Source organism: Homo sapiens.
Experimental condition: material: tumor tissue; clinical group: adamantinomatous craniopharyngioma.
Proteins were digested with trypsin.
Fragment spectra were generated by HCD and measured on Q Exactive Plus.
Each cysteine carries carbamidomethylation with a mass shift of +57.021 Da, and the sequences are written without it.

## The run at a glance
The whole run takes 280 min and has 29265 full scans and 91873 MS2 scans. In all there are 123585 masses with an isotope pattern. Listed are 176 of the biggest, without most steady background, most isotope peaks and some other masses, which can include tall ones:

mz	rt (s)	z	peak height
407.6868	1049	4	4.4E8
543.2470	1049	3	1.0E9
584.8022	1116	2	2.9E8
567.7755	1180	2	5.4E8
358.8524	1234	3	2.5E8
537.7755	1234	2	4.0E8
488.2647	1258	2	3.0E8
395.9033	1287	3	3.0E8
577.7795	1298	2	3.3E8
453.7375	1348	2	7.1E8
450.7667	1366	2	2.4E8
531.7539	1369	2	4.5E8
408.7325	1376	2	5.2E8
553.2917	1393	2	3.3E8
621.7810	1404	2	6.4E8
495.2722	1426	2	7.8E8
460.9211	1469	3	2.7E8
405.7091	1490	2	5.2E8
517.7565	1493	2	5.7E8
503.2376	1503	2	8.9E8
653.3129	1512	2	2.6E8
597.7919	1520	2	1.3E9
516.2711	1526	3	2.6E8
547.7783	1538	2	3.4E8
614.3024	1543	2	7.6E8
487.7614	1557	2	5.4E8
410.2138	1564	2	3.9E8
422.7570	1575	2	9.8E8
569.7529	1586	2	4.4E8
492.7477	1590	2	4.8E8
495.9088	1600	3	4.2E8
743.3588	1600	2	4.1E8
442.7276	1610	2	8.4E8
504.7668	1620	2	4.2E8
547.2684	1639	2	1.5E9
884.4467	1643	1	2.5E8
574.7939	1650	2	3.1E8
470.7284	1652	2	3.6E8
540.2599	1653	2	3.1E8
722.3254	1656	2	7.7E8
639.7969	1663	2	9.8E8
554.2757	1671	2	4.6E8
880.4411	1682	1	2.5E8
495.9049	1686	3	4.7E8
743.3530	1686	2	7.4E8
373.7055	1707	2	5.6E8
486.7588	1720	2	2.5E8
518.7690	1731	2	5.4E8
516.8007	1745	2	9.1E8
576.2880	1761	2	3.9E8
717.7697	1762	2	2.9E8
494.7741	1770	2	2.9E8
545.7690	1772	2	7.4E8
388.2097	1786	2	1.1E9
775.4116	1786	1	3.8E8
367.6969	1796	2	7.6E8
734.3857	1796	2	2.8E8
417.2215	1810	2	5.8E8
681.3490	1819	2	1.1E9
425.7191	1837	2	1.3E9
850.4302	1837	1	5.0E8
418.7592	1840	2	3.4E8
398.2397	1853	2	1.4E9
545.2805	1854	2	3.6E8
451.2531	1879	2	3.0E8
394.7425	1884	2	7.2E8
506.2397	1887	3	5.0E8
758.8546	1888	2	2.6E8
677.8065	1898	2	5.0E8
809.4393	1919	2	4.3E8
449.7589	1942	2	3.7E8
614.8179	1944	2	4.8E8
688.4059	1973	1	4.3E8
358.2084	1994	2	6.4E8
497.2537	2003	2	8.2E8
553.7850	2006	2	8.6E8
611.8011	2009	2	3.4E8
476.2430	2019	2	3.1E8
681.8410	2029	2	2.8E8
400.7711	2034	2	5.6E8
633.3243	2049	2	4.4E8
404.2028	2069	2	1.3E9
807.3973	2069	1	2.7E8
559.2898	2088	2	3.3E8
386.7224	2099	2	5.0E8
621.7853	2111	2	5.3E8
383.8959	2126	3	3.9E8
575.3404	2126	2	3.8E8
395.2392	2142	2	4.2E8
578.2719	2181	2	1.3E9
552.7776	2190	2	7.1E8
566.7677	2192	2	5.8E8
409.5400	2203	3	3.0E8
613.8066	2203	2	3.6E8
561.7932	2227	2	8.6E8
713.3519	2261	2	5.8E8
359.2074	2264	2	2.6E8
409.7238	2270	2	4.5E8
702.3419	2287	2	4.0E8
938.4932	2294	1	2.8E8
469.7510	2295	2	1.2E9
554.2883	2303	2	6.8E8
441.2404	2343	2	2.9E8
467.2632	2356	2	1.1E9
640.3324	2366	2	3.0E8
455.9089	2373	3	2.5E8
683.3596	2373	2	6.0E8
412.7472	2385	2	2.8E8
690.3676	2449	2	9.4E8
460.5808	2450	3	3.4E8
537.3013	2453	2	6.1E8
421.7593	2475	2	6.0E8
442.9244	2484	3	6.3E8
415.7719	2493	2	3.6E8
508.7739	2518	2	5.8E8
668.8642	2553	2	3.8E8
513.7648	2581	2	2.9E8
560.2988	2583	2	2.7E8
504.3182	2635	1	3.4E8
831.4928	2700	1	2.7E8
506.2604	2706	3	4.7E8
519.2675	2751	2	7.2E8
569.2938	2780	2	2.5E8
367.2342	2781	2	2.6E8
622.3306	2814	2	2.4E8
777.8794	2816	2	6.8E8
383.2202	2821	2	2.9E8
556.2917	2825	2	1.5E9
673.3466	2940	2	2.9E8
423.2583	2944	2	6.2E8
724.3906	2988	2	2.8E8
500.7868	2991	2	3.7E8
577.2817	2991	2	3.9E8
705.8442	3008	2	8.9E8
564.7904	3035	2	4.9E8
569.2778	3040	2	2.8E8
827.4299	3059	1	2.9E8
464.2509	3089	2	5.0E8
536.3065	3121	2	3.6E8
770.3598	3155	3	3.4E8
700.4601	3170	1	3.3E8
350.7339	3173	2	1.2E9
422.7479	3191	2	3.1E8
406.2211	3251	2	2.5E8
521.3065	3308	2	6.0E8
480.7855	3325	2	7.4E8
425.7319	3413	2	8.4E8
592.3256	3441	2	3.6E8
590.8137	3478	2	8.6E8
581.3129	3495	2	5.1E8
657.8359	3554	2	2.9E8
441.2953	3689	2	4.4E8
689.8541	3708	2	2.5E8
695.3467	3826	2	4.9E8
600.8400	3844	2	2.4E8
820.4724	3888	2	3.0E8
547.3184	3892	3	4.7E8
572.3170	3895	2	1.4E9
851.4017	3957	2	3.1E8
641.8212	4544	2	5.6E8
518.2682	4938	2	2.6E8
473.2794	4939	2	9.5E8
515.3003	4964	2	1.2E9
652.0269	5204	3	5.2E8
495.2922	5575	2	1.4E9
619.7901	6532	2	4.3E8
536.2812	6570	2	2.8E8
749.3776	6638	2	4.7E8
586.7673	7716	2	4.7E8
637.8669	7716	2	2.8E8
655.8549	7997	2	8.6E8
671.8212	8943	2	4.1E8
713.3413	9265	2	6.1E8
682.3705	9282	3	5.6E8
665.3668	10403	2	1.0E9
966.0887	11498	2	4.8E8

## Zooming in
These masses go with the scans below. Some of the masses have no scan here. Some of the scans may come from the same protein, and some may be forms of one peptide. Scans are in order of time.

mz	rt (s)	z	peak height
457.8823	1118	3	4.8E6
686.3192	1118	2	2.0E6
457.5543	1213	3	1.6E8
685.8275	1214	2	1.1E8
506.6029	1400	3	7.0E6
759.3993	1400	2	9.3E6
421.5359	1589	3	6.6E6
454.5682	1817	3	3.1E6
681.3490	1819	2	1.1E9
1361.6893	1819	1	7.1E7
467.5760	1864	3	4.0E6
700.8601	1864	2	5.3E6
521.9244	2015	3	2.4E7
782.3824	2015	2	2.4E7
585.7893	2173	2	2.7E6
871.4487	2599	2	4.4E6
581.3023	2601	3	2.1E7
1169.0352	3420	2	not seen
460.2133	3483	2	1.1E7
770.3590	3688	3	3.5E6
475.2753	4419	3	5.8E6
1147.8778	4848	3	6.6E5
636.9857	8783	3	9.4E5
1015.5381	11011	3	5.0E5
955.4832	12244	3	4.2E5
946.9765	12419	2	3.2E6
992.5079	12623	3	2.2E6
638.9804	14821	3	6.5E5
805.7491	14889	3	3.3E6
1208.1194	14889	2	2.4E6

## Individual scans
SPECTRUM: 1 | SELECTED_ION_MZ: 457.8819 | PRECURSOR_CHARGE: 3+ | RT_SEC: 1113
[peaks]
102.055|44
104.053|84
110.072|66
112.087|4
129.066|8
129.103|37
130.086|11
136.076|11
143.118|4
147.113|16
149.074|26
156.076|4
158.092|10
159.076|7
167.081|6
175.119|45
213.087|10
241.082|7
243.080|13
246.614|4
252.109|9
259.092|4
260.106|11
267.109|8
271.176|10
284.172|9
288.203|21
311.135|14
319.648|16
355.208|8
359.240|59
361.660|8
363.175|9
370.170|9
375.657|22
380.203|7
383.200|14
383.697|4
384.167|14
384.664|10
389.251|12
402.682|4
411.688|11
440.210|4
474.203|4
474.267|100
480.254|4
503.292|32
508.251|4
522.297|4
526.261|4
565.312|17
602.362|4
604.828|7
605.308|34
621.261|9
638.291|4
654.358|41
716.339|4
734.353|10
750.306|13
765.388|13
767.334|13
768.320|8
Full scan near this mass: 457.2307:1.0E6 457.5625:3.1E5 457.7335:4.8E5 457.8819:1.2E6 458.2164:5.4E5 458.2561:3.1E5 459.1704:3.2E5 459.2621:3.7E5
Peptide candidates:
  KNHEEEMN[Deamidated]ALR (prob. 0.99)
From: Keratin, type I cytoskeletal 14 (KRT14, P02533) (or a close relative)
Annotated peaks:
175.12 y1 +R
288.20 y2 +L
359.24 y3 +A
474.27 y4 +N[Deamidated]
605.31 y5 +M
734.35 y6 +E
380.20 b3 +KNH
638.29 b5 +EE
319.65 b5²⁺
767.33 b6 +E
384.17 b6²⁺
158.09 y1-NH3
271.18 y2-NH3
716.34 y6-H2O
363.18 b3-NH3
246.61 b4-NH3²⁺
621.26 b5-NH3
311.14 b5-NH3²⁺
750.31 b6-NH3
375.66 b6-NH3²⁺
241.08 internal EE-H2O
252.11 internal NH
259.09 internal EE
267.11 internal HE
102.06 imm E
104.05 imm M
110.07 imm H
112.09 imm R-NH3

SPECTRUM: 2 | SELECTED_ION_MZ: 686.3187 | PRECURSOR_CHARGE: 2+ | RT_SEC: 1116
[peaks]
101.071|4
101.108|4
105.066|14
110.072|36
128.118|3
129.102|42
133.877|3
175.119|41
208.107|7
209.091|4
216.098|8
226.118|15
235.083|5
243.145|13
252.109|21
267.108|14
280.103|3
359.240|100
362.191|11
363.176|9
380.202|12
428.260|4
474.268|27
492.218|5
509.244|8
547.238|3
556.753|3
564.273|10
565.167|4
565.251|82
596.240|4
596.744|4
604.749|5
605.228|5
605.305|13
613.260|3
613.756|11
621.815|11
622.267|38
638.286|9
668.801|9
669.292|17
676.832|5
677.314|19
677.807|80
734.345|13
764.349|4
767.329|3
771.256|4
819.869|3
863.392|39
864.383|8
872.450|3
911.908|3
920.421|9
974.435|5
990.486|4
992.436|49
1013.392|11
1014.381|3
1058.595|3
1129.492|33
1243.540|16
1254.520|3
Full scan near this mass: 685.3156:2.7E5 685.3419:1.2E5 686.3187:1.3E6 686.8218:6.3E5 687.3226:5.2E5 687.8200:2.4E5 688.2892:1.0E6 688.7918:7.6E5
Same neutral mass as scan 1, in a different charge state and at about the same time. The peaks in common include that scan's b3, b5, b6, y1, y3, y4, y5 and y6.
Peptide candidates:
  KNHEEEMN[Deamidated]ALR (prob. 0.99)
From: Keratin, type I cytoskeletal 14 (KRT14, P02533) (or a close relative)
Annotated peaks:
175.12 y1 +R
359.24 y3 +AL
474.27 y4 +N[Deamidated]
605.31 y5 +M
734.35 y6 +E
863.39 y7 +E
992.44 y8 +E
1129.49 y9 +H
565.25 y9²⁺
1243.54 y10 +N
622.27 y10²⁺
243.15 b2 +KN
380.20 b3 +H
509.24 b4 +E
638.29 b5 +E
767.33 b6 +E
1013.39 b8 +MN[Deamidated]
974.44 y8-H2O
613.26 y10-H2O²⁺
613.76 y10-NH3²⁺
226.12 b2-NH3
362.19 b3-H2O
363.18 b3-NH3
492.22 b4-NH3
101.11 a1
677.31 parent-H2O²⁺
677.81 parent-NH3²⁺
252.11 internal NH
267.11 internal HE
110.07 imm H

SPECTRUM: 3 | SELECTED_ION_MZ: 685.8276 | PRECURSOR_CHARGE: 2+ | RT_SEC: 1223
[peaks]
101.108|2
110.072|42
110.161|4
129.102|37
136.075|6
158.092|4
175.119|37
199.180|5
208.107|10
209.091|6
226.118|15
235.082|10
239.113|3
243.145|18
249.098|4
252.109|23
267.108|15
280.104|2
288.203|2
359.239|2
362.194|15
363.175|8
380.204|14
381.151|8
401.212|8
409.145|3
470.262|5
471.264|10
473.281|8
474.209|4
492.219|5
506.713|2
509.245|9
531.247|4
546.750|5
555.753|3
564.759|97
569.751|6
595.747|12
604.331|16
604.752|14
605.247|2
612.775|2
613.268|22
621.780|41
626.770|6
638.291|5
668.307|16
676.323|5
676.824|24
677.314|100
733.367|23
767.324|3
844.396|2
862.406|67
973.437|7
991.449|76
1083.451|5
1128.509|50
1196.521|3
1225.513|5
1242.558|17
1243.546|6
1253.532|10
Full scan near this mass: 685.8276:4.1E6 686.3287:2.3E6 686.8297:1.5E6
Compared with scan 2, this peptide measures about 0.98 Da lighter. Recurring here: that scan's b2, b3, b4, b5, b6, y1 and y3. Moved by the same mass: scan 2's y4 to 473.28, y5 to 604.33, y6 to 733.37, y7 to 862.41, y8 to 991.45.
Peptide candidates:
  KNHEEEMNALR (prob. 0.99)
From: Keratin, type I cytoskeletal 14 (KRT14, P02533) (or a close relative)
Annotated peaks:
175.12 y1 +R
288.20 y2 +L
359.24 y3 +A
473.28 y4 +N
604.33 y5 +M
733.37 y6 +E
862.41 y7 +E
991.45 y8 +E
1128.51 y9 +H
564.76 y9²⁺
1242.56 y10 +N
621.78 y10²⁺
243.15 b2 +KN
380.20 b3 +H
509.25 b4 +E
638.29 b5 +E
767.32 b6 +E
506.71 b8²⁺ +MN
1083.45 b9 +A
1196.52 b10 +L
158.09 y1-NH3
844.40 y7-H2O
973.44 y8-H2O
555.75 y9-H2O²⁺
1225.51 y10-NH3
612.78 y10-H2O²⁺
613.27 y10-NH3²⁺
226.12 b2-NH3
362.19 b3-H2O
363.18 b3-NH3
492.22 b4-NH3
101.11 a1
676.82 parent-H2O²⁺
677.31 parent-NH3²⁺
239.11 internal HE-CO
249.10 internal HE-H2O
252.11 internal NH
267.11 internal HE
381.15 internal NHE
110.07 imm H

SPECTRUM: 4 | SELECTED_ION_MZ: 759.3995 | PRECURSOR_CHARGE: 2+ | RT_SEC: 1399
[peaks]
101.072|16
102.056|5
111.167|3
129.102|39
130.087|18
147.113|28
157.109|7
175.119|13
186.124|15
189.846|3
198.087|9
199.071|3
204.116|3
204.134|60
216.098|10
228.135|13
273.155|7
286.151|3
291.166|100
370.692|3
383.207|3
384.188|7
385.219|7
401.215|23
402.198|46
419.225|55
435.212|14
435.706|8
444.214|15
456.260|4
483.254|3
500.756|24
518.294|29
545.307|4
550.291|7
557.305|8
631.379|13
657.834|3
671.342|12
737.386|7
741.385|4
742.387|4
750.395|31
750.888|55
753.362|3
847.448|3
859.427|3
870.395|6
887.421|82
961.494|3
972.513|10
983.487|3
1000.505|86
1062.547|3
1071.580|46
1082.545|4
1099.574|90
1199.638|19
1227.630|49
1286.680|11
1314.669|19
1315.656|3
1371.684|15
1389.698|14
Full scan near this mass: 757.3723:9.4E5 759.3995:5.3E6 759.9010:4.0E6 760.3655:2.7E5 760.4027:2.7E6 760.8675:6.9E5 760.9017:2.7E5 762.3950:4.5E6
Peptide candidates:
  REVATNSELVQSGK (prob. 0.99)
From: Keratin, type I cytoskeletal 14 (KRT14, P02533) (or a close relative)
Annotated peaks:
147.11 y1 +K
204.13 y2 +G
291.17 y3 +S
419.23 y4 +Q
518.29 y5 +V
631.38 y6 +L
847.45 y8 +SE
961.49 y9 +N
1062.55 y10 +T
286.15 b2 +RE
385.22 b3 +V
456.26 b4 +A
557.31 b5 +T
671.34 b6 +N
887.42 b8 +SE
444.21 b8²⁺
1000.51 b9 +L
500.76 b9²⁺
1099.57 b10 +V
550.29 b10²⁺
1227.63 b11 +Q
1314.67 b12 +S
657.83 b12²⁺
1371.68 b13 +G
129.10 y1-H2O
130.09 y1-NH3
186.12 y2-H2O
273.16 y3-H2O
401.22 y4-H2O
402.20 y4-NH3
370.69 b7-H2O²⁺
870.40 b8-NH3
435.21 b8-H2O²⁺
983.49 b9-NH3
1082.55 b10-NH3
859.43 a8
972.51 a9
1071.58 a10
1199.64 a11
750.40 parent-H2O²⁺
750.89 parent-NH3²⁺
198.09 internal TN-H2O
216.10 internal TN
228.14 internal VQ
101.07 imm Q
102.06 imm E

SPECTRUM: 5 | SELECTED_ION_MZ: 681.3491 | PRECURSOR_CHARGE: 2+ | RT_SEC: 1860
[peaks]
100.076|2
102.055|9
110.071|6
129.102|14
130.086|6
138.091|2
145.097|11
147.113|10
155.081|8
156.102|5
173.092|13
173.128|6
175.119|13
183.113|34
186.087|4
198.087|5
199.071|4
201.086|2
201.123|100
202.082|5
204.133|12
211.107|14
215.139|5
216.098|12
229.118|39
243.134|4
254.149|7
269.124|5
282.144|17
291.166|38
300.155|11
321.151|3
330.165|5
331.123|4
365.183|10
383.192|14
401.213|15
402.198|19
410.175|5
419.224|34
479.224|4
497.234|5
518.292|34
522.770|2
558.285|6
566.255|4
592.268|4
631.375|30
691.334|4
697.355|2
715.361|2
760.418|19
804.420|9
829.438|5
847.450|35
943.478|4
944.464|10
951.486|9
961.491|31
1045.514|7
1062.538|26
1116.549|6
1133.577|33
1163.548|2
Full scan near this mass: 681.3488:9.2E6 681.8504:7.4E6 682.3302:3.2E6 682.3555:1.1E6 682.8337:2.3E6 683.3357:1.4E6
Against scan 4, this peptide measures about 156.10 Da lighter. Shared peaks include scan 4's y2, y3, y4, y5, y6, y8, y9 and y10. Shifted by that mass: that scan's b3 to 229.12 (b2 here), b4 to 300.16 (b3 here), b10 to 943.48 (b9 here).
Peptide candidates:
  EVATNSELVQSGK (prob. 0.99)
From: Keratin, type I cytoskeletal 14 (KRT14, P02533) (or a close relative)
Annotated peaks:
147.11 y1 +K
204.13 y2 +G
291.17 y3 +S
419.22 y4 +Q
518.29 y5 +V
631.38 y6 +L
760.42 y7 +E
847.45 y8 +S
961.49 y9 +N
1062.54 y10 +T
1133.58 y11 +A
229.12 b2 +EV
300.16 b3 +A
943.48 b9
129.10 y1-H2O
130.09 y1-NH3
401.21 y4-H2O
402.20 y4-NH3
829.44 y8-H2O
944.46 y9-NH3
1045.51 y10-NH3
522.77 y10-H2O²⁺
1116.55 y11-NH3
558.29 y11-H2O²⁺
211.11 b2-H2O
282.14 b3-H2O
383.19 b4-H2O
497.23 b5-H2O
102.06 a1
201.12 a2
145.10 internal AT-CO
155.08 internal AT-H2O
173.09 internal AT
198.09 internal TN-H2O
202.08 internal NS
215.14 internal EL-CO
216.10 internal TN
243.13 internal EL
330.17 internal SEL
331.12 internal NSE

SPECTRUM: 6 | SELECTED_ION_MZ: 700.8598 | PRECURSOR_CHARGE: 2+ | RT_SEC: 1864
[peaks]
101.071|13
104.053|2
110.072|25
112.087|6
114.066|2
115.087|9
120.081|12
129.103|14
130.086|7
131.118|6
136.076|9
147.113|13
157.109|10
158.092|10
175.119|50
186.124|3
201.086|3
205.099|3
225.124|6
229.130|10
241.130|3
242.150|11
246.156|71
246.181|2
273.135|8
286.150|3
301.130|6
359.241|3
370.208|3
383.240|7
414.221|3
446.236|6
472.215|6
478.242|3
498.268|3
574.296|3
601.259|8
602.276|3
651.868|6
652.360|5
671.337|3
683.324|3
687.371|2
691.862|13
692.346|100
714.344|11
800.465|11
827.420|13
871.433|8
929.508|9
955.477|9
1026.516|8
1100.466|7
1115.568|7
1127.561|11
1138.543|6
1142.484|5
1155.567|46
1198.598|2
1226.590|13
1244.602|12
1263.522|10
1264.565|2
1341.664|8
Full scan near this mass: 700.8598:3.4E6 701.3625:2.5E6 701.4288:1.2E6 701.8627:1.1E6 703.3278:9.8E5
Peptide candidates:
  REGEELIQAEAR (prob. 0.99)
From: Cytochrome P450 2S1 (CYP2S1, Q96SQ9)
Annotated peaks:
175.12 y1 +R
246.16 y2 +A
446.24 y4 +AE
574.30 y5 +Q
687.37 y6 +I
800.47 y7 +L
929.51 y8 +E
1115.57 y10 +GE
1244.60 y11 +E
286.15 b2 +RE
472.22 b4 +GE
601.26 b5 +E
714.34 b6 +L
827.42 b7 +I
414.22 b7²⁺
955.48 b8 +Q
478.24 b8²⁺
1026.52 b9 +A
1155.57 b10 +E
1226.59 b11 +A
157.11 y1-H2O
158.09 y1-NH3
229.13 y2-NH3
1138.54 b10-NH3
1127.56 a10
1198.60 a11
691.86 parent-H2O²⁺
692.35 parent-NH3²⁺
201.09 internal AE
242.15 internal IQ
101.07 imm Q
112.09 imm R-NH3

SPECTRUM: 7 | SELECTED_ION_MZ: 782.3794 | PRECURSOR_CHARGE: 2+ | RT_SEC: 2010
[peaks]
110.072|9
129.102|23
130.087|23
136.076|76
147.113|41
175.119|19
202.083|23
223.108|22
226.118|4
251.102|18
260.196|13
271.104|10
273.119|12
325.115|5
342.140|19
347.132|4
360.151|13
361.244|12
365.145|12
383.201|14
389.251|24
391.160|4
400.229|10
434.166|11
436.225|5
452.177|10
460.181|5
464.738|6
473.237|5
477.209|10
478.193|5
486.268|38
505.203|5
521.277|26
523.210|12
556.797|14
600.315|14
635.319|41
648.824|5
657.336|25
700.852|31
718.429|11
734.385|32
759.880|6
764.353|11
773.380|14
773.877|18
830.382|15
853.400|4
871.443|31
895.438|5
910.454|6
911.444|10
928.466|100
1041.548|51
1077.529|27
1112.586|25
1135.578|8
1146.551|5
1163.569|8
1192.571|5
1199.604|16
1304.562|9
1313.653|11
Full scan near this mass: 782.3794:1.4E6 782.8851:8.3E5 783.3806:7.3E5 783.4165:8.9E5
Peptide candidates:
  YSNSALGHVNCTIK (prob. 0.99)
From: Reticulon-4 (RTN4, Q9NQC3)
Annotated peaks:
147.11 y1 +K
260.20 y2 +I
361.24 y3 +T
521.28 y4 +C
635.32 y5 +N
734.39 y6 +V
871.44 y7 +H
436.23 y7²⁺
928.47 y8 +G
464.74 y8²⁺
1041.55 y9 +L
1112.59 y10 +A
556.80 y10²⁺
1199.60 y11 +S
600.32 y11²⁺
1313.65 y12 +N
657.34 y12²⁺
700.85 y13²⁺ +S
251.10 b2 +YS
365.15 b3 +N
452.18 b4 +S
523.21 b5 +A
830.38 b8 +LGH
1304.56 b12
129.10 y1-H2O
130.09 y1-NH3
910.45 y8-H2O
648.82 y12-NH3²⁺
347.13 b3-H2O
434.17 b4-H2O
505.20 b5-H2O
911.44 b9-H2O
223.11 a2
773.38 parent-H2O²⁺
773.88 parent-NH3²⁺
202.08 internal SN
273.12 internal NSA
360.15 internal SNSA
110.07 imm H
136.08 imm Y

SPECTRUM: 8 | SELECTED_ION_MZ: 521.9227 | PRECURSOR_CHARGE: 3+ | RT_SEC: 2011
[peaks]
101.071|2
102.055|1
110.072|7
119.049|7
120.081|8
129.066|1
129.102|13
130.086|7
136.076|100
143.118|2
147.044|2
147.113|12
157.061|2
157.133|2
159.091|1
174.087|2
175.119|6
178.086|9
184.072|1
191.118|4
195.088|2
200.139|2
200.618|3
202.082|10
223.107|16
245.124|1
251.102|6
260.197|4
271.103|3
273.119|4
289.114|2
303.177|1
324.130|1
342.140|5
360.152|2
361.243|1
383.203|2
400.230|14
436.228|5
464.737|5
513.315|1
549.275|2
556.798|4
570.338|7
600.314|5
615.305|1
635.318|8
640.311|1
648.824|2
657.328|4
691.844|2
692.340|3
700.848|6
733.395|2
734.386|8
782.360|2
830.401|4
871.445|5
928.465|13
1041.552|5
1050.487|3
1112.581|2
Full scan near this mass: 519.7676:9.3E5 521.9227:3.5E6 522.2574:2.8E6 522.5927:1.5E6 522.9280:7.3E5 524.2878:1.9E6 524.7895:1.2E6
Same neutral mass as scan 7, in a different charge state and at about the same time. Recurring here: scan 7's y8, y8²⁺, y9, y10, y10²⁺, y11²⁺, y12²⁺ and y13²⁺.
Peptide candidates:
  YSNSALGHVNCTIK (prob. 0.99)
From: Reticulon-4 (RTN4, Q9NQC3)
Annotated peaks:
147.11 y1 +K
260.20 y2 +I
361.24 y3 +T
635.32 y5 +NC
734.39 y6 +V
871.45 y7 +H
436.23 y7²⁺
928.47 y8 +G
464.74 y8²⁺
1041.55 y9 +L
1112.58 y10 +A
556.80 y10²⁺
600.31 y11²⁺ +S
657.33 y12²⁺ +N
700.85 y13²⁺ +S
251.10 b2 +YS
129.10 y1-H2O
130.09 y1-NH3
648.82 y12-NH3²⁺
691.84 y13-H2O²⁺
692.34 y13-NH3²⁺
223.11 a2
174.09 internal SN-CO
184.07 internal SN-H2O
195.09 internal GH
202.08 internal SN
271.10 internal SNS-H2O
273.12 internal NSA
289.11 internal SNS
360.15 internal SNSA
110.07 imm H
136.08 imm Y
Apparently also in the isolation window: LTRDETNYGIPQR, charge 3, m/z 521.60; its peaks: y1 175.12, y2 303.18, y3 400.23, y4 513.32, y5 570.34, b5 615.31, y6 733.40, b7 830.40, b9 1050.49

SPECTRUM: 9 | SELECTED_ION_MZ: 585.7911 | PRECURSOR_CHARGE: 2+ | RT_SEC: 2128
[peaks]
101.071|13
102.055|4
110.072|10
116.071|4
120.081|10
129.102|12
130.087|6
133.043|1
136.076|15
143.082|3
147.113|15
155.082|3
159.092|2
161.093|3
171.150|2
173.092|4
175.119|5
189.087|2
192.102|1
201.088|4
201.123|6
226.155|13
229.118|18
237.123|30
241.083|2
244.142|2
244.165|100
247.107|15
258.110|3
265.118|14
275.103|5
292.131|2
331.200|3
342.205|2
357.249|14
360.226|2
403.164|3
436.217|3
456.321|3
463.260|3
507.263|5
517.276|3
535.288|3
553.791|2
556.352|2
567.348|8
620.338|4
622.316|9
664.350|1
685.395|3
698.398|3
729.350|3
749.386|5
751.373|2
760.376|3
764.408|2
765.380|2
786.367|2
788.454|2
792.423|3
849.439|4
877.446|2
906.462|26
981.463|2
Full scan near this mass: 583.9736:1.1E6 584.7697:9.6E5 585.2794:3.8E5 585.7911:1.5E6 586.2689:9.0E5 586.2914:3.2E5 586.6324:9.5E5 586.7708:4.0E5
Peptide candidates:
  TYGGGLSVSSSR (prob. 0.99)
From: Keratin, type I cytoskeletal 14 (KRT14, P02533) (or a close relative)
Annotated peaks:
175.12 y1 +R
436.22 y4 +SSS
535.29 y5 +V
622.32 y6 +S
792.42 y8 +GL
849.44 y9 +G
906.46 y10 +G
265.12 b2 +TY
244.14 y2-H2O
517.28 y5-H2O
247.11 b2-H2O
237.12 a2
136.08 imm Y

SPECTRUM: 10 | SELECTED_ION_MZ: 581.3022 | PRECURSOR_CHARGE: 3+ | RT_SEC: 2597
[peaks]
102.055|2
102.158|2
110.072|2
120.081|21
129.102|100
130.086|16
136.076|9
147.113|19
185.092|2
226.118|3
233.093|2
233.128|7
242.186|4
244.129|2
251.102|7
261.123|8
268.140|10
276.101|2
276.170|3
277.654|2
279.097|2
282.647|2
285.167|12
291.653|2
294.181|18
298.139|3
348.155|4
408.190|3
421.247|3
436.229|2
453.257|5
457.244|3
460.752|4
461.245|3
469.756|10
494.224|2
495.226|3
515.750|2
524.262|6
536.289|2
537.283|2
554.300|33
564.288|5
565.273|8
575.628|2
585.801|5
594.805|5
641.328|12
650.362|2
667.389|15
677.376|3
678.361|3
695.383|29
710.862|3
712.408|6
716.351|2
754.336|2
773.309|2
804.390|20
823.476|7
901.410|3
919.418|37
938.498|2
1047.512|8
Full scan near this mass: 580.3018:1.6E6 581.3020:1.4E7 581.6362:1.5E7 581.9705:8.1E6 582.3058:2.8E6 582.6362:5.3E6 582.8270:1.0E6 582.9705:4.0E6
Peptide candidates:
  QRPAEIKDYSPYFK (prob. 0.99)
From: Keratin, type I cytoskeletal 14 (KRT14, P02533) (or a close relative)
Annotated peaks:
147.11 y1 +K
294.18 y2 +F
457.24 y3 +Y
554.30 y4 +P
277.65 y4²⁺
641.33 y5 +S
804.39 y6 +Y
919.42 y7 +D
1047.51 y8 +K
524.26 y8²⁺
285.17 b2 +QR
453.26 b4 +PA
291.65 b5²⁺ +E
695.38 b6 +I
823.48 b7 +K
938.50 b8 +D
469.76 b8²⁺
594.81 b10²⁺ +YS
129.10 y1-H2O
130.09 y1-NH3
276.17 y2-H2O
536.29 y4-H2O
901.41 y7-H2O
515.75 y8-NH3²⁺
268.14 b2-NH3
436.23 b4-NH3
564.29 b5-H2O
565.27 b5-NH3
282.65 b5-H2O²⁺
677.38 b6-H2O
678.36 b6-NH3
460.75 b8-H2O²⁺
461.25 b8-NH3²⁺
585.80 b10-H2O²⁺
716.35 b12-NH3²⁺
667.39 a6
575.63 parent-NH3³⁺
185.09 internal SP
233.09 internal YS-H2O
233.13 internal PY-CO
242.19 internal IK
244.13 internal KD
251.10 internal YS
261.12 internal PY
279.10 internal DY
298.14 internal PAE
348.16 internal YSP
408.19 internal PYF
494.22 internal KDYS
495.23 internal SPYF
102.06 imm E
120.08 imm F
136.08 imm Y

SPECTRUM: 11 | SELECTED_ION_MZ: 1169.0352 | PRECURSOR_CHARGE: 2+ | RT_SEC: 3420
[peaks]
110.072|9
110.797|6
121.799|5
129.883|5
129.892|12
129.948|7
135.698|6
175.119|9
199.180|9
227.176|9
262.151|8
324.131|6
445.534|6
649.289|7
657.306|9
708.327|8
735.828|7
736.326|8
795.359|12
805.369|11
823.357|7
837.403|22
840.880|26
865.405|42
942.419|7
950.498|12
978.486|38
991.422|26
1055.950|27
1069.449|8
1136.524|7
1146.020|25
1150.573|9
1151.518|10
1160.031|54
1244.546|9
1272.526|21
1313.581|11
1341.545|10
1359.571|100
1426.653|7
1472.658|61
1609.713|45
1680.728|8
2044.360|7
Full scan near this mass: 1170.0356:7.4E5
Peptide candidates:
  LLEGEDAHLS[Formyl]SSQFSSGSQSSR (prob. 0.30)
  LLEGEDAHLSS[Formyl]SQFSSGSQSSR (prob. 0.25)
  LLEGEDAHLSSS[Formyl]QFSSGSQSSR (prob. 0.25)
Too few site-determining ions to place the modification firmly.
From: Keratin, type I cytoskeletal 14 (KRT14, P02533) (or a close relative), if the peptide is right
Annotated peaks under the best match:
175.12 y1 +R
262.15 y2 +S
708.33 y7
795.36 y8 +S
942.42 y9 +F
1244.55 y12 +SSQ
1359.57 y13 +S[Formyl]
1472.66 y14 +L
1609.71 y15 +H
805.37 y15²⁺
1680.73 y16 +A
840.88 y16²⁺
991.42 y19²⁺ +GED
1055.95 y20²⁺ +E
227.18 b2 +LL
657.31 b6
865.41 b8 +AH
978.49 b9 +L
1341.55 y13-H2O
199.18 a2
837.40 a8
950.50 a9
1160.03 parent-H2O²⁺
324.13 internal DAH
110.07 imm H

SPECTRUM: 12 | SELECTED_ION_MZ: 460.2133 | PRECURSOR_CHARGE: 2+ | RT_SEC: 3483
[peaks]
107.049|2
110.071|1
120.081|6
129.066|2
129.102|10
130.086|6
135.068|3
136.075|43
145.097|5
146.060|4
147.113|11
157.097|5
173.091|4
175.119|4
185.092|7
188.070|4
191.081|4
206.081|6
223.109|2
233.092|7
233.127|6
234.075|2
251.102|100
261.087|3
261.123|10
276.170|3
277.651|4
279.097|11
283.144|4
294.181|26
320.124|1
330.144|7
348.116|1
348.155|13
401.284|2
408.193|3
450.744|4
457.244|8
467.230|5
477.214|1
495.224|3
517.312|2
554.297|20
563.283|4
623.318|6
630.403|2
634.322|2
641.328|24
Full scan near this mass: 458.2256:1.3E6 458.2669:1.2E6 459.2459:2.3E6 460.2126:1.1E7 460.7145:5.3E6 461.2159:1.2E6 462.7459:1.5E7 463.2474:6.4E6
Relative to scan 10, the neutral mass is about 822.47 Da lighter. Recurring here: that scan's y1, y2, y3, y4, y4²⁺ and y5.
Peptide candidates:
  DYSPYFK (prob. 0.99)
From: Keratin, type I cytoskeletal 14 (KRT14, P02533) (or a close relative)
Annotated peaks:
147.11 y1 +K
294.18 y2 +F
457.24 y3 +Y
554.30 y4 +P
277.65 y4²⁺
641.33 y5 +S
279.10 b2 +DY
129.10 y1-H2O
130.09 y1-NH3
276.17 y2-H2O
623.32 y5-H2O
261.09 b2-H2O
348.12 b3-H2O
251.10 a2
157.10 internal SP-CO
185.09 internal SP
233.13 internal PY-CO
261.12 internal PY
330.14 internal YSP-H2O
348.16 internal YSP
408.19 internal PYF
495.22 internal SPYF
120.08 imm F
136.08 imm Y

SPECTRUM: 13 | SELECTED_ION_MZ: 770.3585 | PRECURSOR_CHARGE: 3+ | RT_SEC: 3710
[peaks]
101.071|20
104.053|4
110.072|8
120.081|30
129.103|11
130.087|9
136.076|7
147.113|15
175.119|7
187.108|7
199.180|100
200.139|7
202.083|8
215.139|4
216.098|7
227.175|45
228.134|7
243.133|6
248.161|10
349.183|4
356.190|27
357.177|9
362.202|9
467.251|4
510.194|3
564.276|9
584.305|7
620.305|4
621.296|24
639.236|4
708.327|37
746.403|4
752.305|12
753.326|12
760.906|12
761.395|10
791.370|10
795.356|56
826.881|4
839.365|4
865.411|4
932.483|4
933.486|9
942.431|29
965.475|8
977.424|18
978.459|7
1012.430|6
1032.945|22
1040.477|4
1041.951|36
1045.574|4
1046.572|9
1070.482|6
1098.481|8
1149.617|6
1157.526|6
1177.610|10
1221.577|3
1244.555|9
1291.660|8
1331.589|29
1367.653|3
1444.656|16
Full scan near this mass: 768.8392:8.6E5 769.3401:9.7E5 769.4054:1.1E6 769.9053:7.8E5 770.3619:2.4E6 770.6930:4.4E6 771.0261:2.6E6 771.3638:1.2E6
Peptide candidates:
  LLEGEDAHLSSSQFSSGSQSSR (prob. 0.99)
From: Keratin, type I cytoskeletal 14 (KRT14, P02533) (or a close relative)
Annotated peaks:
175.12 y1 +R
349.18 y3 +SS
564.28 y5 +SQ
621.30 y6 +G
708.33 y7 +S
795.36 y8 +S
942.43 y9 +F
1070.48 y10 +Q
1157.53 y11 +S
1244.56 y12 +S
1331.59 y13 +S
1444.66 y14 +L
791.37 y15²⁺ +H
826.88 y16²⁺ +A
977.42 y19²⁺ +GED
1041.95 y20²⁺ +E
1098.48 y21²⁺ +L
227.18 b2 +LL
865.41 b8
620.31 b12²⁺
1367.65 b13 +Q
1032.95 y20-H2O²⁺
1221.58 b12-H2O
199.18 a2
215.14 internal LE-CO
216.10 internal SQ
243.13 internal LE
101.07 imm Q
110.07 imm H
120.08 imm F

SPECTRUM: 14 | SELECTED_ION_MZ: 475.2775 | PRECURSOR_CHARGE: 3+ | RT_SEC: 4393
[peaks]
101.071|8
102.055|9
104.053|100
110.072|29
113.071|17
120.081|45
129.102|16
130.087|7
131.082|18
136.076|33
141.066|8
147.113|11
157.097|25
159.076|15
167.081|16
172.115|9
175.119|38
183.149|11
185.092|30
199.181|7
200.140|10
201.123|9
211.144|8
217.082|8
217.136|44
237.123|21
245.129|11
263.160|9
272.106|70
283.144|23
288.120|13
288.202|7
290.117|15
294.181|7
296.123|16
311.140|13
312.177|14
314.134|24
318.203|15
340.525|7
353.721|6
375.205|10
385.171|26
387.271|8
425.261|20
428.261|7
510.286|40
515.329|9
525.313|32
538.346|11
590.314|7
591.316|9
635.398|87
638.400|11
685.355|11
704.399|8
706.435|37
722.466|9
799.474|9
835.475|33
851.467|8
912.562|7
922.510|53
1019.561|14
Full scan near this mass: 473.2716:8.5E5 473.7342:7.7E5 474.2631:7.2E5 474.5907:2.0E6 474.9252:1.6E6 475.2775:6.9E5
Peptide candidates:
  VFQHLGNLQVLR (prob. 0.99)
From: Leucine-rich repeat-containing protein 15 (LRRC15, Q8TF66)
Annotated peaks:
175.12 y1 +R
288.20 y2 +L
387.27 y3 +V
515.33 y4 +Q
799.47 y7 +GNL
912.56 y8 +L
525.31 y9²⁺ +H
375.21 b3 +VFQ
101.07 imm Q
110.07 imm H
120.08 imm F

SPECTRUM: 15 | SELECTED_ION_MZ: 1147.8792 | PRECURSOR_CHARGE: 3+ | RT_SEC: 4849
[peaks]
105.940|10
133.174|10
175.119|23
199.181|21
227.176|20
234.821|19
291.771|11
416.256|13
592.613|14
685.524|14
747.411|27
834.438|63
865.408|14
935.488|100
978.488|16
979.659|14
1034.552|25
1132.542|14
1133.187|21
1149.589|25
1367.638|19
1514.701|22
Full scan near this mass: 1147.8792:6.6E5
Peptide candidates:
  LLEGEDAHLSSSQFSSGSQSSRDVTSSSRQ[Deamidated]IR via the M+2 peak (prob. 0.45)
  LLEGEDAHLSSSQFSSGSQ[Deamidated]SSRDVTSSSRQIR via the M+2 peak (prob. 0.20)
  LLEGEDAHLSSSQFSSGSQSSRDVTSSSRQIR via the M+3 peak (prob. 0.15)
  LLEGEDAHLSSSQ[Deamidated]FSSGSQSSRDVTSSSRQIR via the M+2 peak (prob. 0.05)
The extra dalton could be deamidation or an isotope peak.
From: Keratin, type I cytoskeletal 14 (KRT14, P02533) (or a close relative)
Annotated peaks under the best match:
175.12 y1 +R
747.41 y6
834.44 y7 +S
935.49 y8 +T
1034.55 y9 +V
1149.59 y10 +D
227.18 b2 +LL
865.41 b8
978.49 b9 +L
1367.64 b13
1514.70 b14 +F
1132.54 y10-NH3
199.18 a2

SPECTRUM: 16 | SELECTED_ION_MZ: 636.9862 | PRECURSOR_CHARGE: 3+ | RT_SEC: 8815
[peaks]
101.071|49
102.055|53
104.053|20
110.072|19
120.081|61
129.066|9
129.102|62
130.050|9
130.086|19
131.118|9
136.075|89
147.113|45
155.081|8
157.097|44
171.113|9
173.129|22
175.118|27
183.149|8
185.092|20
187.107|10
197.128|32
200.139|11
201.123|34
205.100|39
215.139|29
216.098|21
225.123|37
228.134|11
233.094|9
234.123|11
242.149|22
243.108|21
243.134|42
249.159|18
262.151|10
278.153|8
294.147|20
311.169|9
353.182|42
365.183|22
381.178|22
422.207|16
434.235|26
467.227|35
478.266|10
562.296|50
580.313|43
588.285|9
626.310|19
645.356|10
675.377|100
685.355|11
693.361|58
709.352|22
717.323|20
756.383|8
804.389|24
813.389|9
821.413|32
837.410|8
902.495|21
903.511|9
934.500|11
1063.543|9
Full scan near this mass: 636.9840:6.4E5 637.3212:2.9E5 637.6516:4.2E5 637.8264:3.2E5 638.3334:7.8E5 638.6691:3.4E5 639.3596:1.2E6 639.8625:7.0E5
Peptide candidates:
  TM[Oxidation]QNLEIELQSQLSMK (prob. 0.65)
  TMQELEIELQSQLSMK via the M+1 peak (prob. 0.30)
From: Keratin, type I cytoskeletal 14 (KRT14, P02533) (or a close relative), if the peptide is right
Annotated peaks under the best match:
147.11 y1 +K
278.15 y2 +M
365.18 y3 +S
478.27 y4 +L
693.36 y6 +SQ
821.41 y7 +Q
934.50 y8 +L
1063.54 y9 +E
129.10 y1-H2O
130.09 y1-NH3
804.39 y7-NH3
580.31 y10-NH3²⁺
185.09 b2-CH4SO
101.07 imm Q
102.06 imm E
104.05 imm M

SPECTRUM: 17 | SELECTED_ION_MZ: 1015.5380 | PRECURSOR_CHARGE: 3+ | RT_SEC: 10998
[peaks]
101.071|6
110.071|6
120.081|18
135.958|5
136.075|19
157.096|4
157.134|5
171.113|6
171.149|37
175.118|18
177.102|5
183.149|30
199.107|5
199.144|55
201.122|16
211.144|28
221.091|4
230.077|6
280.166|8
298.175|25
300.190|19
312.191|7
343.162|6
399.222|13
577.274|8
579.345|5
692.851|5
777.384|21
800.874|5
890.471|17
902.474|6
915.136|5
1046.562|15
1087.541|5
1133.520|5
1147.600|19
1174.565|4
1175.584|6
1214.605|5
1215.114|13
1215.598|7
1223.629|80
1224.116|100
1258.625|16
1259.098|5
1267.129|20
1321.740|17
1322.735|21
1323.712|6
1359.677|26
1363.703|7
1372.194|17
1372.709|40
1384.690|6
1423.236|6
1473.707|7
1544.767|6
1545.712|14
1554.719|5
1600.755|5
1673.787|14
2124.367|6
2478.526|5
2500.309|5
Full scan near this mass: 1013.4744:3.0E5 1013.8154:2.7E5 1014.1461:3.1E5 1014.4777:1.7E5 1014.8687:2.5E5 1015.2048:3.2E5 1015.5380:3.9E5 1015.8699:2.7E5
Peptide candidates: unknown

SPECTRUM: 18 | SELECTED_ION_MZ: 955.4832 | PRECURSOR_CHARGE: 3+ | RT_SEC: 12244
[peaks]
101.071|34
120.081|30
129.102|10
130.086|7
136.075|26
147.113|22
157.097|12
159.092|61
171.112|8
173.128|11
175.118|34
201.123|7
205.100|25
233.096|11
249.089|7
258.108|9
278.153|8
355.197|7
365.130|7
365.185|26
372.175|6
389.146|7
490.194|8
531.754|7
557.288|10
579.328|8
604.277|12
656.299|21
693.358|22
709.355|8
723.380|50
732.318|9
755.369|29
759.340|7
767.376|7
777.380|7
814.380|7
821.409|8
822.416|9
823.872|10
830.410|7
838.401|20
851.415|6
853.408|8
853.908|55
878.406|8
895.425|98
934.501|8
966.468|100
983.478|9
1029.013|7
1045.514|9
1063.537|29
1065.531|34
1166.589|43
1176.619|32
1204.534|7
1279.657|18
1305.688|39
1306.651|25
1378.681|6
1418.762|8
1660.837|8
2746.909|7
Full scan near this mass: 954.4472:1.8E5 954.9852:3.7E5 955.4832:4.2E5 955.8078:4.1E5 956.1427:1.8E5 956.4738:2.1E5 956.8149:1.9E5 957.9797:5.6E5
Peptide candidates:
  SEISELRRTMQN[Deamidated]LEIELQSQLSMK (prob. 0.60)
  SEISELRRTMQ[Deamidated]NLEIELQSQLSMK (prob. 0.15)
  SEISELRRTMQNLEIELQSQLSMK via the M+1 peak (prob. 0.15)
The extra dalton could be deamidation or an isotope peak.
From: Keratin, type I cytoskeletal 14 (KRT14, P02533) (or a close relative)
Annotated peaks under the best match:
147.11 y1 +K
278.15 y2 +M
365.19 y3 +S
693.36 y6 +SQL
821.41 y7 +Q
934.50 y8 +L
1063.54 y9 +E
1176.62 y10 +I
1305.69 y11 +E
1418.76 y12 +L
129.10 y1-H2O
130.09 y1-NH3
822.42 y14-H2O²⁺
101.07 imm Q

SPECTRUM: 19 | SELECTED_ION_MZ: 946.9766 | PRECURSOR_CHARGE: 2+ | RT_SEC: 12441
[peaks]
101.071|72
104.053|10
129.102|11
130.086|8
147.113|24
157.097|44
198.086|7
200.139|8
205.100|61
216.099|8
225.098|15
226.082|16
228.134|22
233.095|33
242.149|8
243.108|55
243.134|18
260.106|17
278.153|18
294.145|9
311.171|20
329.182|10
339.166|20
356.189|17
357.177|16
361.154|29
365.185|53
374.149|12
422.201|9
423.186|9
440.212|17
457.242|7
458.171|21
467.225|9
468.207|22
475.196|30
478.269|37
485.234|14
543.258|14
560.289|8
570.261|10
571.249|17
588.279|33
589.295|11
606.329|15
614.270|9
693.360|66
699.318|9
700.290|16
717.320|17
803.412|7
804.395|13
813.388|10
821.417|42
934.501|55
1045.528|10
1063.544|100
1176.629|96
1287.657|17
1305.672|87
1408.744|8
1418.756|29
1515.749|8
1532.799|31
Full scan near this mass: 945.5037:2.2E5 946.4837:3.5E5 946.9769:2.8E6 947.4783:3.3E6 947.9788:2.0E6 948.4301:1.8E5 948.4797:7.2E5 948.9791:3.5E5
Peptide candidates:
  TMQNLEIELQSQLSMK (prob. 0.99)
From: Keratin, type I cytoskeletal 14 (KRT14, P02533) (or a close relative)
Annotated peaks:
147.11 y1 +K
278.15 y2 +M
365.19 y3 +S
478.27 y4 +L
606.33 y5 +Q
693.36 y6 +S
821.42 y7 +Q
934.50 y8 +L
1063.54 y9 +E
1176.63 y10 +I
1305.67 y11 +E
1418.76 y12 +L
1532.80 y13 +N
233.10 b2 +TM
361.15 b3 +Q
475.20 b4 +N
588.28 b5 +L
717.32 b6 +E
129.10 y1-H2O
130.09 y1-NH3
589.30 y5-NH3
803.41 y7-H2O
804.40 y7-NH3
1045.53 y9-H2O
1287.66 y11-H2O
458.17 b4-NH3
571.25 b5-NH3
699.32 b6-H2O
700.29 b6-NH3
813.39 b7-NH3
205.10 a2
560.29 a5
198.09 internal QS-H2O
200.14 internal NL-CO
216.10 internal QS
228.13 internal NL
242.15 internal LQ
243.11 internal QN
243.13 internal LE
260.11 internal MQ
311.17 internal LQS-H2O
329.18 internal LQS
339.17 internal NLE-H2O
357.18 internal NLE
374.15 internal MQN
457.24 internal LQSQ
485.23 internal QNLE
101.07 imm Q
104.05 imm M

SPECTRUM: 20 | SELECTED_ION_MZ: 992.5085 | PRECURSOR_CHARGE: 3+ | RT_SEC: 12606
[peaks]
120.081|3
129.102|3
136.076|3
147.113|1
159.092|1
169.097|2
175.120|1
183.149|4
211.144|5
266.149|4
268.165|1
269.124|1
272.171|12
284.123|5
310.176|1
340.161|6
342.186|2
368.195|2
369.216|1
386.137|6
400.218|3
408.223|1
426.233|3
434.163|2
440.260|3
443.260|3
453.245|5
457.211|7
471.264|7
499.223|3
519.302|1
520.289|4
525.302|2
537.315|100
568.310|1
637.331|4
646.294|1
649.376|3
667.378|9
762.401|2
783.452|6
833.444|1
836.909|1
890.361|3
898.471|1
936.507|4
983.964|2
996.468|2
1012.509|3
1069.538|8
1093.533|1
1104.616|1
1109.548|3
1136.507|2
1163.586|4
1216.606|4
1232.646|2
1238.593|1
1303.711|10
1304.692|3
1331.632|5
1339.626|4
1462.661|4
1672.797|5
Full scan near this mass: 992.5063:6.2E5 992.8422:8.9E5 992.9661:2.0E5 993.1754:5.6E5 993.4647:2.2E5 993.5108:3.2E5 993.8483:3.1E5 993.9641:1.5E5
Peptide candidates:
  AGLSAAPVPTAPAAGAPLMDFGNDFVPPAPR (prob. 0.99)
From: Reticulon-4 (RTN4, Q9NQC3)
Annotated peaks:
175.12 y1 +R
272.17 y2 +P
440.26 y4 +PA
537.32 y5 +P
783.45 y7 +FV
898.47 y8 +D
1012.51 y9 +N
1069.54 y10 +G
1216.61 y11 +F
1331.63 y12 +D
1462.66 y13 +M
1672.80 y15 +PL
836.91 y15²⁺
400.22 b5
471.26 b6 +A
568.31 b7 +P
667.38 b8 +V
936.51 b11 +PTA
1104.62 b13 +PA
1232.65 b15 +AG
1303.71 b16 +A
520.29 y5-NH3
310.18 y6-NH3²⁺
453.25 b6-H2O
649.38 b8-H2O
443.26 a6
169.10 internal AP
183.15 internal PL-CO
211.14 internal PL
266.15 internal PPA
268.17 internal APV
342.19 internal PLM
368.20 internal PAAGA
434.16 internal DFGN
457.21 internal PLMD
120.08 imm F

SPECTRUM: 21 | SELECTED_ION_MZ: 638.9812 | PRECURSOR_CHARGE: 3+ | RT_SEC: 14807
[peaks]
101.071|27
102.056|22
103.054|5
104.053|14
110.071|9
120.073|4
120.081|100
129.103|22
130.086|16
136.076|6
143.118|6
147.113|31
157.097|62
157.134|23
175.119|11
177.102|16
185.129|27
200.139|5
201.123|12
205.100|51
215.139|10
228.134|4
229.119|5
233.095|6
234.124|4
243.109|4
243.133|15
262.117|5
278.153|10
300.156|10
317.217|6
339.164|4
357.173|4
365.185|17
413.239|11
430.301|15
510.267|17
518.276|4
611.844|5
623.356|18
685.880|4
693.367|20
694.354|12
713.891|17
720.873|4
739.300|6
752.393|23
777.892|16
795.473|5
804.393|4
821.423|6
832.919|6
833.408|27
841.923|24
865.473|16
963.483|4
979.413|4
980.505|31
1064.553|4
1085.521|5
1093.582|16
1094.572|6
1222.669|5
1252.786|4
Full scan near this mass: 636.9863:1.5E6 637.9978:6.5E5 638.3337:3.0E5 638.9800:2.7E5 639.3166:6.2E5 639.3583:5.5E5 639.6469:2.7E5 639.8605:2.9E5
Compared with scan 19, this peptide measures about 21.98 Da heavier. Recurring here: scan 19's b2, y1, y2, y3 and y7. Shifted by that mass: scan 19's y9 to 1085.52.
Peptide candidates:
  TMQNLEIELQSQLSMK with a sodium ion in place of a proton (+21.982 Da) (unlocalised) (prob. 0.90)
From: Keratin, type I cytoskeletal 14 (KRT14, P02533) (or a close relative)
Annotated peaks:
147.11 y1 +K
278.15 y2 +M
365.19 y3 +S
821.42 y7
1085.52 y9 +E[Cation:Na]L
720.87 y12²⁺ +LEI
777.89 y13²⁺ +N
841.92 y14²⁺ +Q
233.10 b2 +TM
129.10 y1-H2O
130.09 y1-NH3
804.39 y7-NH3
832.92 y14-H2O²⁺
833.41 y14-NH3²⁺
205.10 a2
101.07 imm Q
102.06 imm E
104.05 imm M

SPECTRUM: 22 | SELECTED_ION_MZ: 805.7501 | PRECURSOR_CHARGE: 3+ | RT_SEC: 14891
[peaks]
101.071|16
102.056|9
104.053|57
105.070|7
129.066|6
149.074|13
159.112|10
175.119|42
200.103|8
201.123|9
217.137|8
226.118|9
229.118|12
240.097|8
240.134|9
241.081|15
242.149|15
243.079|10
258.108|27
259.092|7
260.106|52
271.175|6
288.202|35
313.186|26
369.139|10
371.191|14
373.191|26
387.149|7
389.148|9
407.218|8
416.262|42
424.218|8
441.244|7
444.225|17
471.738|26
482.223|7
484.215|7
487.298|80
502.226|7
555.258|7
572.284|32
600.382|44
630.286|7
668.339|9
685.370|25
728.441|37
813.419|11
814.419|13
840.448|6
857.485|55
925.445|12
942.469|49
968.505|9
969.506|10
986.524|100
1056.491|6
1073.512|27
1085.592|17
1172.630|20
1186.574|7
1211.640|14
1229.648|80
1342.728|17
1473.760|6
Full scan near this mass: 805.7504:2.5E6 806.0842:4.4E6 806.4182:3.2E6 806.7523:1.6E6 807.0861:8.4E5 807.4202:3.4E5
Peptide candidates:
  MQLAQIQEMIGSVEEQLAQLR (prob. 0.99)
From: Keratin, type I cytoskeletal 14 (KRT14, P02533) (or a close relative)
Annotated peaks:
175.12 y1 +R
288.20 y2 +L
416.26 y3 +Q
487.30 y4 +A
600.38 y5 +L
728.44 y6 +Q
857.49 y7 +E
986.52 y8 +E
1085.59 y9 +V
1172.63 y10 +S
1229.65 y11 +G
1342.73 y12 +I
1473.76 y13 +M
260.11 b2 +MQ
373.19 b3 +L
444.23 b4 +A
572.28 b5 +Q
685.37 b6 +I
813.42 b7 +Q
942.47 b8 +E
1073.51 b9 +M
271.18 y2-NH3
840.45 y7-NH3
968.51 y8-H2O
969.51 y8-NH3
1211.64 y11-H2O
243.08 b2-NH3
555.26 b5-NH3
668.34 b6-NH3
925.45 b8-NH3
1056.49 b9-NH3
200.10 internal AQ
201.12 internal VE-CO
229.12 internal VE
240.10 internal QE-H2O
241.08 internal EE-H2O
242.15 internal QL
258.11 internal QE
259.09 internal EE
313.19 internal QLA
369.14 internal EEQ-H2O
371.19 internal IQE
387.15 internal EEQ
389.15 internal QEM
441.24 internal QLAQ
101.07 imm Q
102.06 imm E
104.05 imm M

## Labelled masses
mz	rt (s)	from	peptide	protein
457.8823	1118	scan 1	KNHEEEMN[Deamidated]ALR	KRT14 (or a close relative)
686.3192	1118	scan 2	KNHEEEMN[Deamidated]ALR	KRT14 (or a close relative)
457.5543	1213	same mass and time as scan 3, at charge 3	KNHEEEMNALR	KRT14 (or a close relative)
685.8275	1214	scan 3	KNHEEEMNALR	KRT14 (or a close relative)
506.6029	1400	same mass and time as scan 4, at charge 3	REVATNSELVQSGK	KRT14 (or a close relative)
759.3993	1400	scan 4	REVATNSELVQSGK	KRT14 (or a close relative)
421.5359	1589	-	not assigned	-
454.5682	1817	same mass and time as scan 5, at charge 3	EVATNSELVQSGK	KRT14 (or a close relative)
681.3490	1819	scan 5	EVATNSELVQSGK	KRT14 (or a close relative)
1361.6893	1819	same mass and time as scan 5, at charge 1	EVATNSELVQSGK	KRT14 (or a close relative)
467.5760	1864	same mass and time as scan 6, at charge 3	REGEELIQAEAR	CYP2S1
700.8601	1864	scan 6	REGEELIQAEAR	CYP2S1
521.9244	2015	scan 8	YSNSALGHVNCTIK	RTN4
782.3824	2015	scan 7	YSNSALGHVNCTIK	RTN4
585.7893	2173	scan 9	TYGGGLSVSSSR	KRT14 (or a close relative)
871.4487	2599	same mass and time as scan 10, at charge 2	QRPAEIKDYSPYFK	KRT14 (or a close relative)
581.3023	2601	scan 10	QRPAEIKDYSPYFK	KRT14 (or a close relative)
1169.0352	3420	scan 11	LLEGEDAHLS[Formyl]SSQFSSGSQSSR (only a guess)	KRT14 (or a close relative), if the peptide is right
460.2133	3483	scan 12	DYSPYFK	KRT14 (or a close relative)
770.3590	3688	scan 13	LLEGEDAHLSSSQFSSGSQSSR	KRT14 (or a close relative)
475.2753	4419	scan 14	VFQHLGNLQVLR	LRRC15
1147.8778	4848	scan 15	LLEGEDAHLSSSQFSSGSQSSRDVTSSSRQ[Deamidated]IR via the M+2 peak (uncertain)	KRT14 (or a close relative)
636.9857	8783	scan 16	TM[Oxidation]QNLEIELQSQLSMK (uncertain)	KRT14 (or a close relative), if the peptide is right
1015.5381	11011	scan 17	not assigned	-
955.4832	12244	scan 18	SEISELRRTMQN[Deamidated]LEIELQSQLSMK (uncertain)	KRT14 (or a close relative)
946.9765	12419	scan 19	TMQNLEIELQSQLSMK	KRT14 (or a close relative)
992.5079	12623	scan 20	AGLSAAPVPTAPAAGAPLMDFGNDFVPPAPR	RTN4
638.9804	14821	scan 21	TMQNLEIELQSQLSMK with a sodium ion in place of a proton (+21.982 Da) (unlocalised)	KRT14 (or a close relative)
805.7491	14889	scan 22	MQLAQIQEMIGSVEEQLAQLR	KRT14 (or a close relative)
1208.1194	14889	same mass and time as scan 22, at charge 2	MQLAQIQEMIGSVEEQLAQLR	KRT14 (or a close relative)

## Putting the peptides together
- Scans 1, 2, 3, 4, 5, 9, 10, 12, 13, 15, 18, 19, 21 and 22: 11 peptides of Keratin, type I cytoskeletal 14 (KRT14, P02533). These scans cover residues 45-56, 154-167, 251-261, 315-352, 368-388 and 418-449 of its 472 residues. 4 of the peptides could also come from a close relative. Scans 11 and 16 may belong here too.
- Scans 7, 8 and 20: 2 peptides of Reticulon-4 (RTN4, Q9NQC3). These scans cover residues 61-91 and 1091-1104 of its 1192 residues.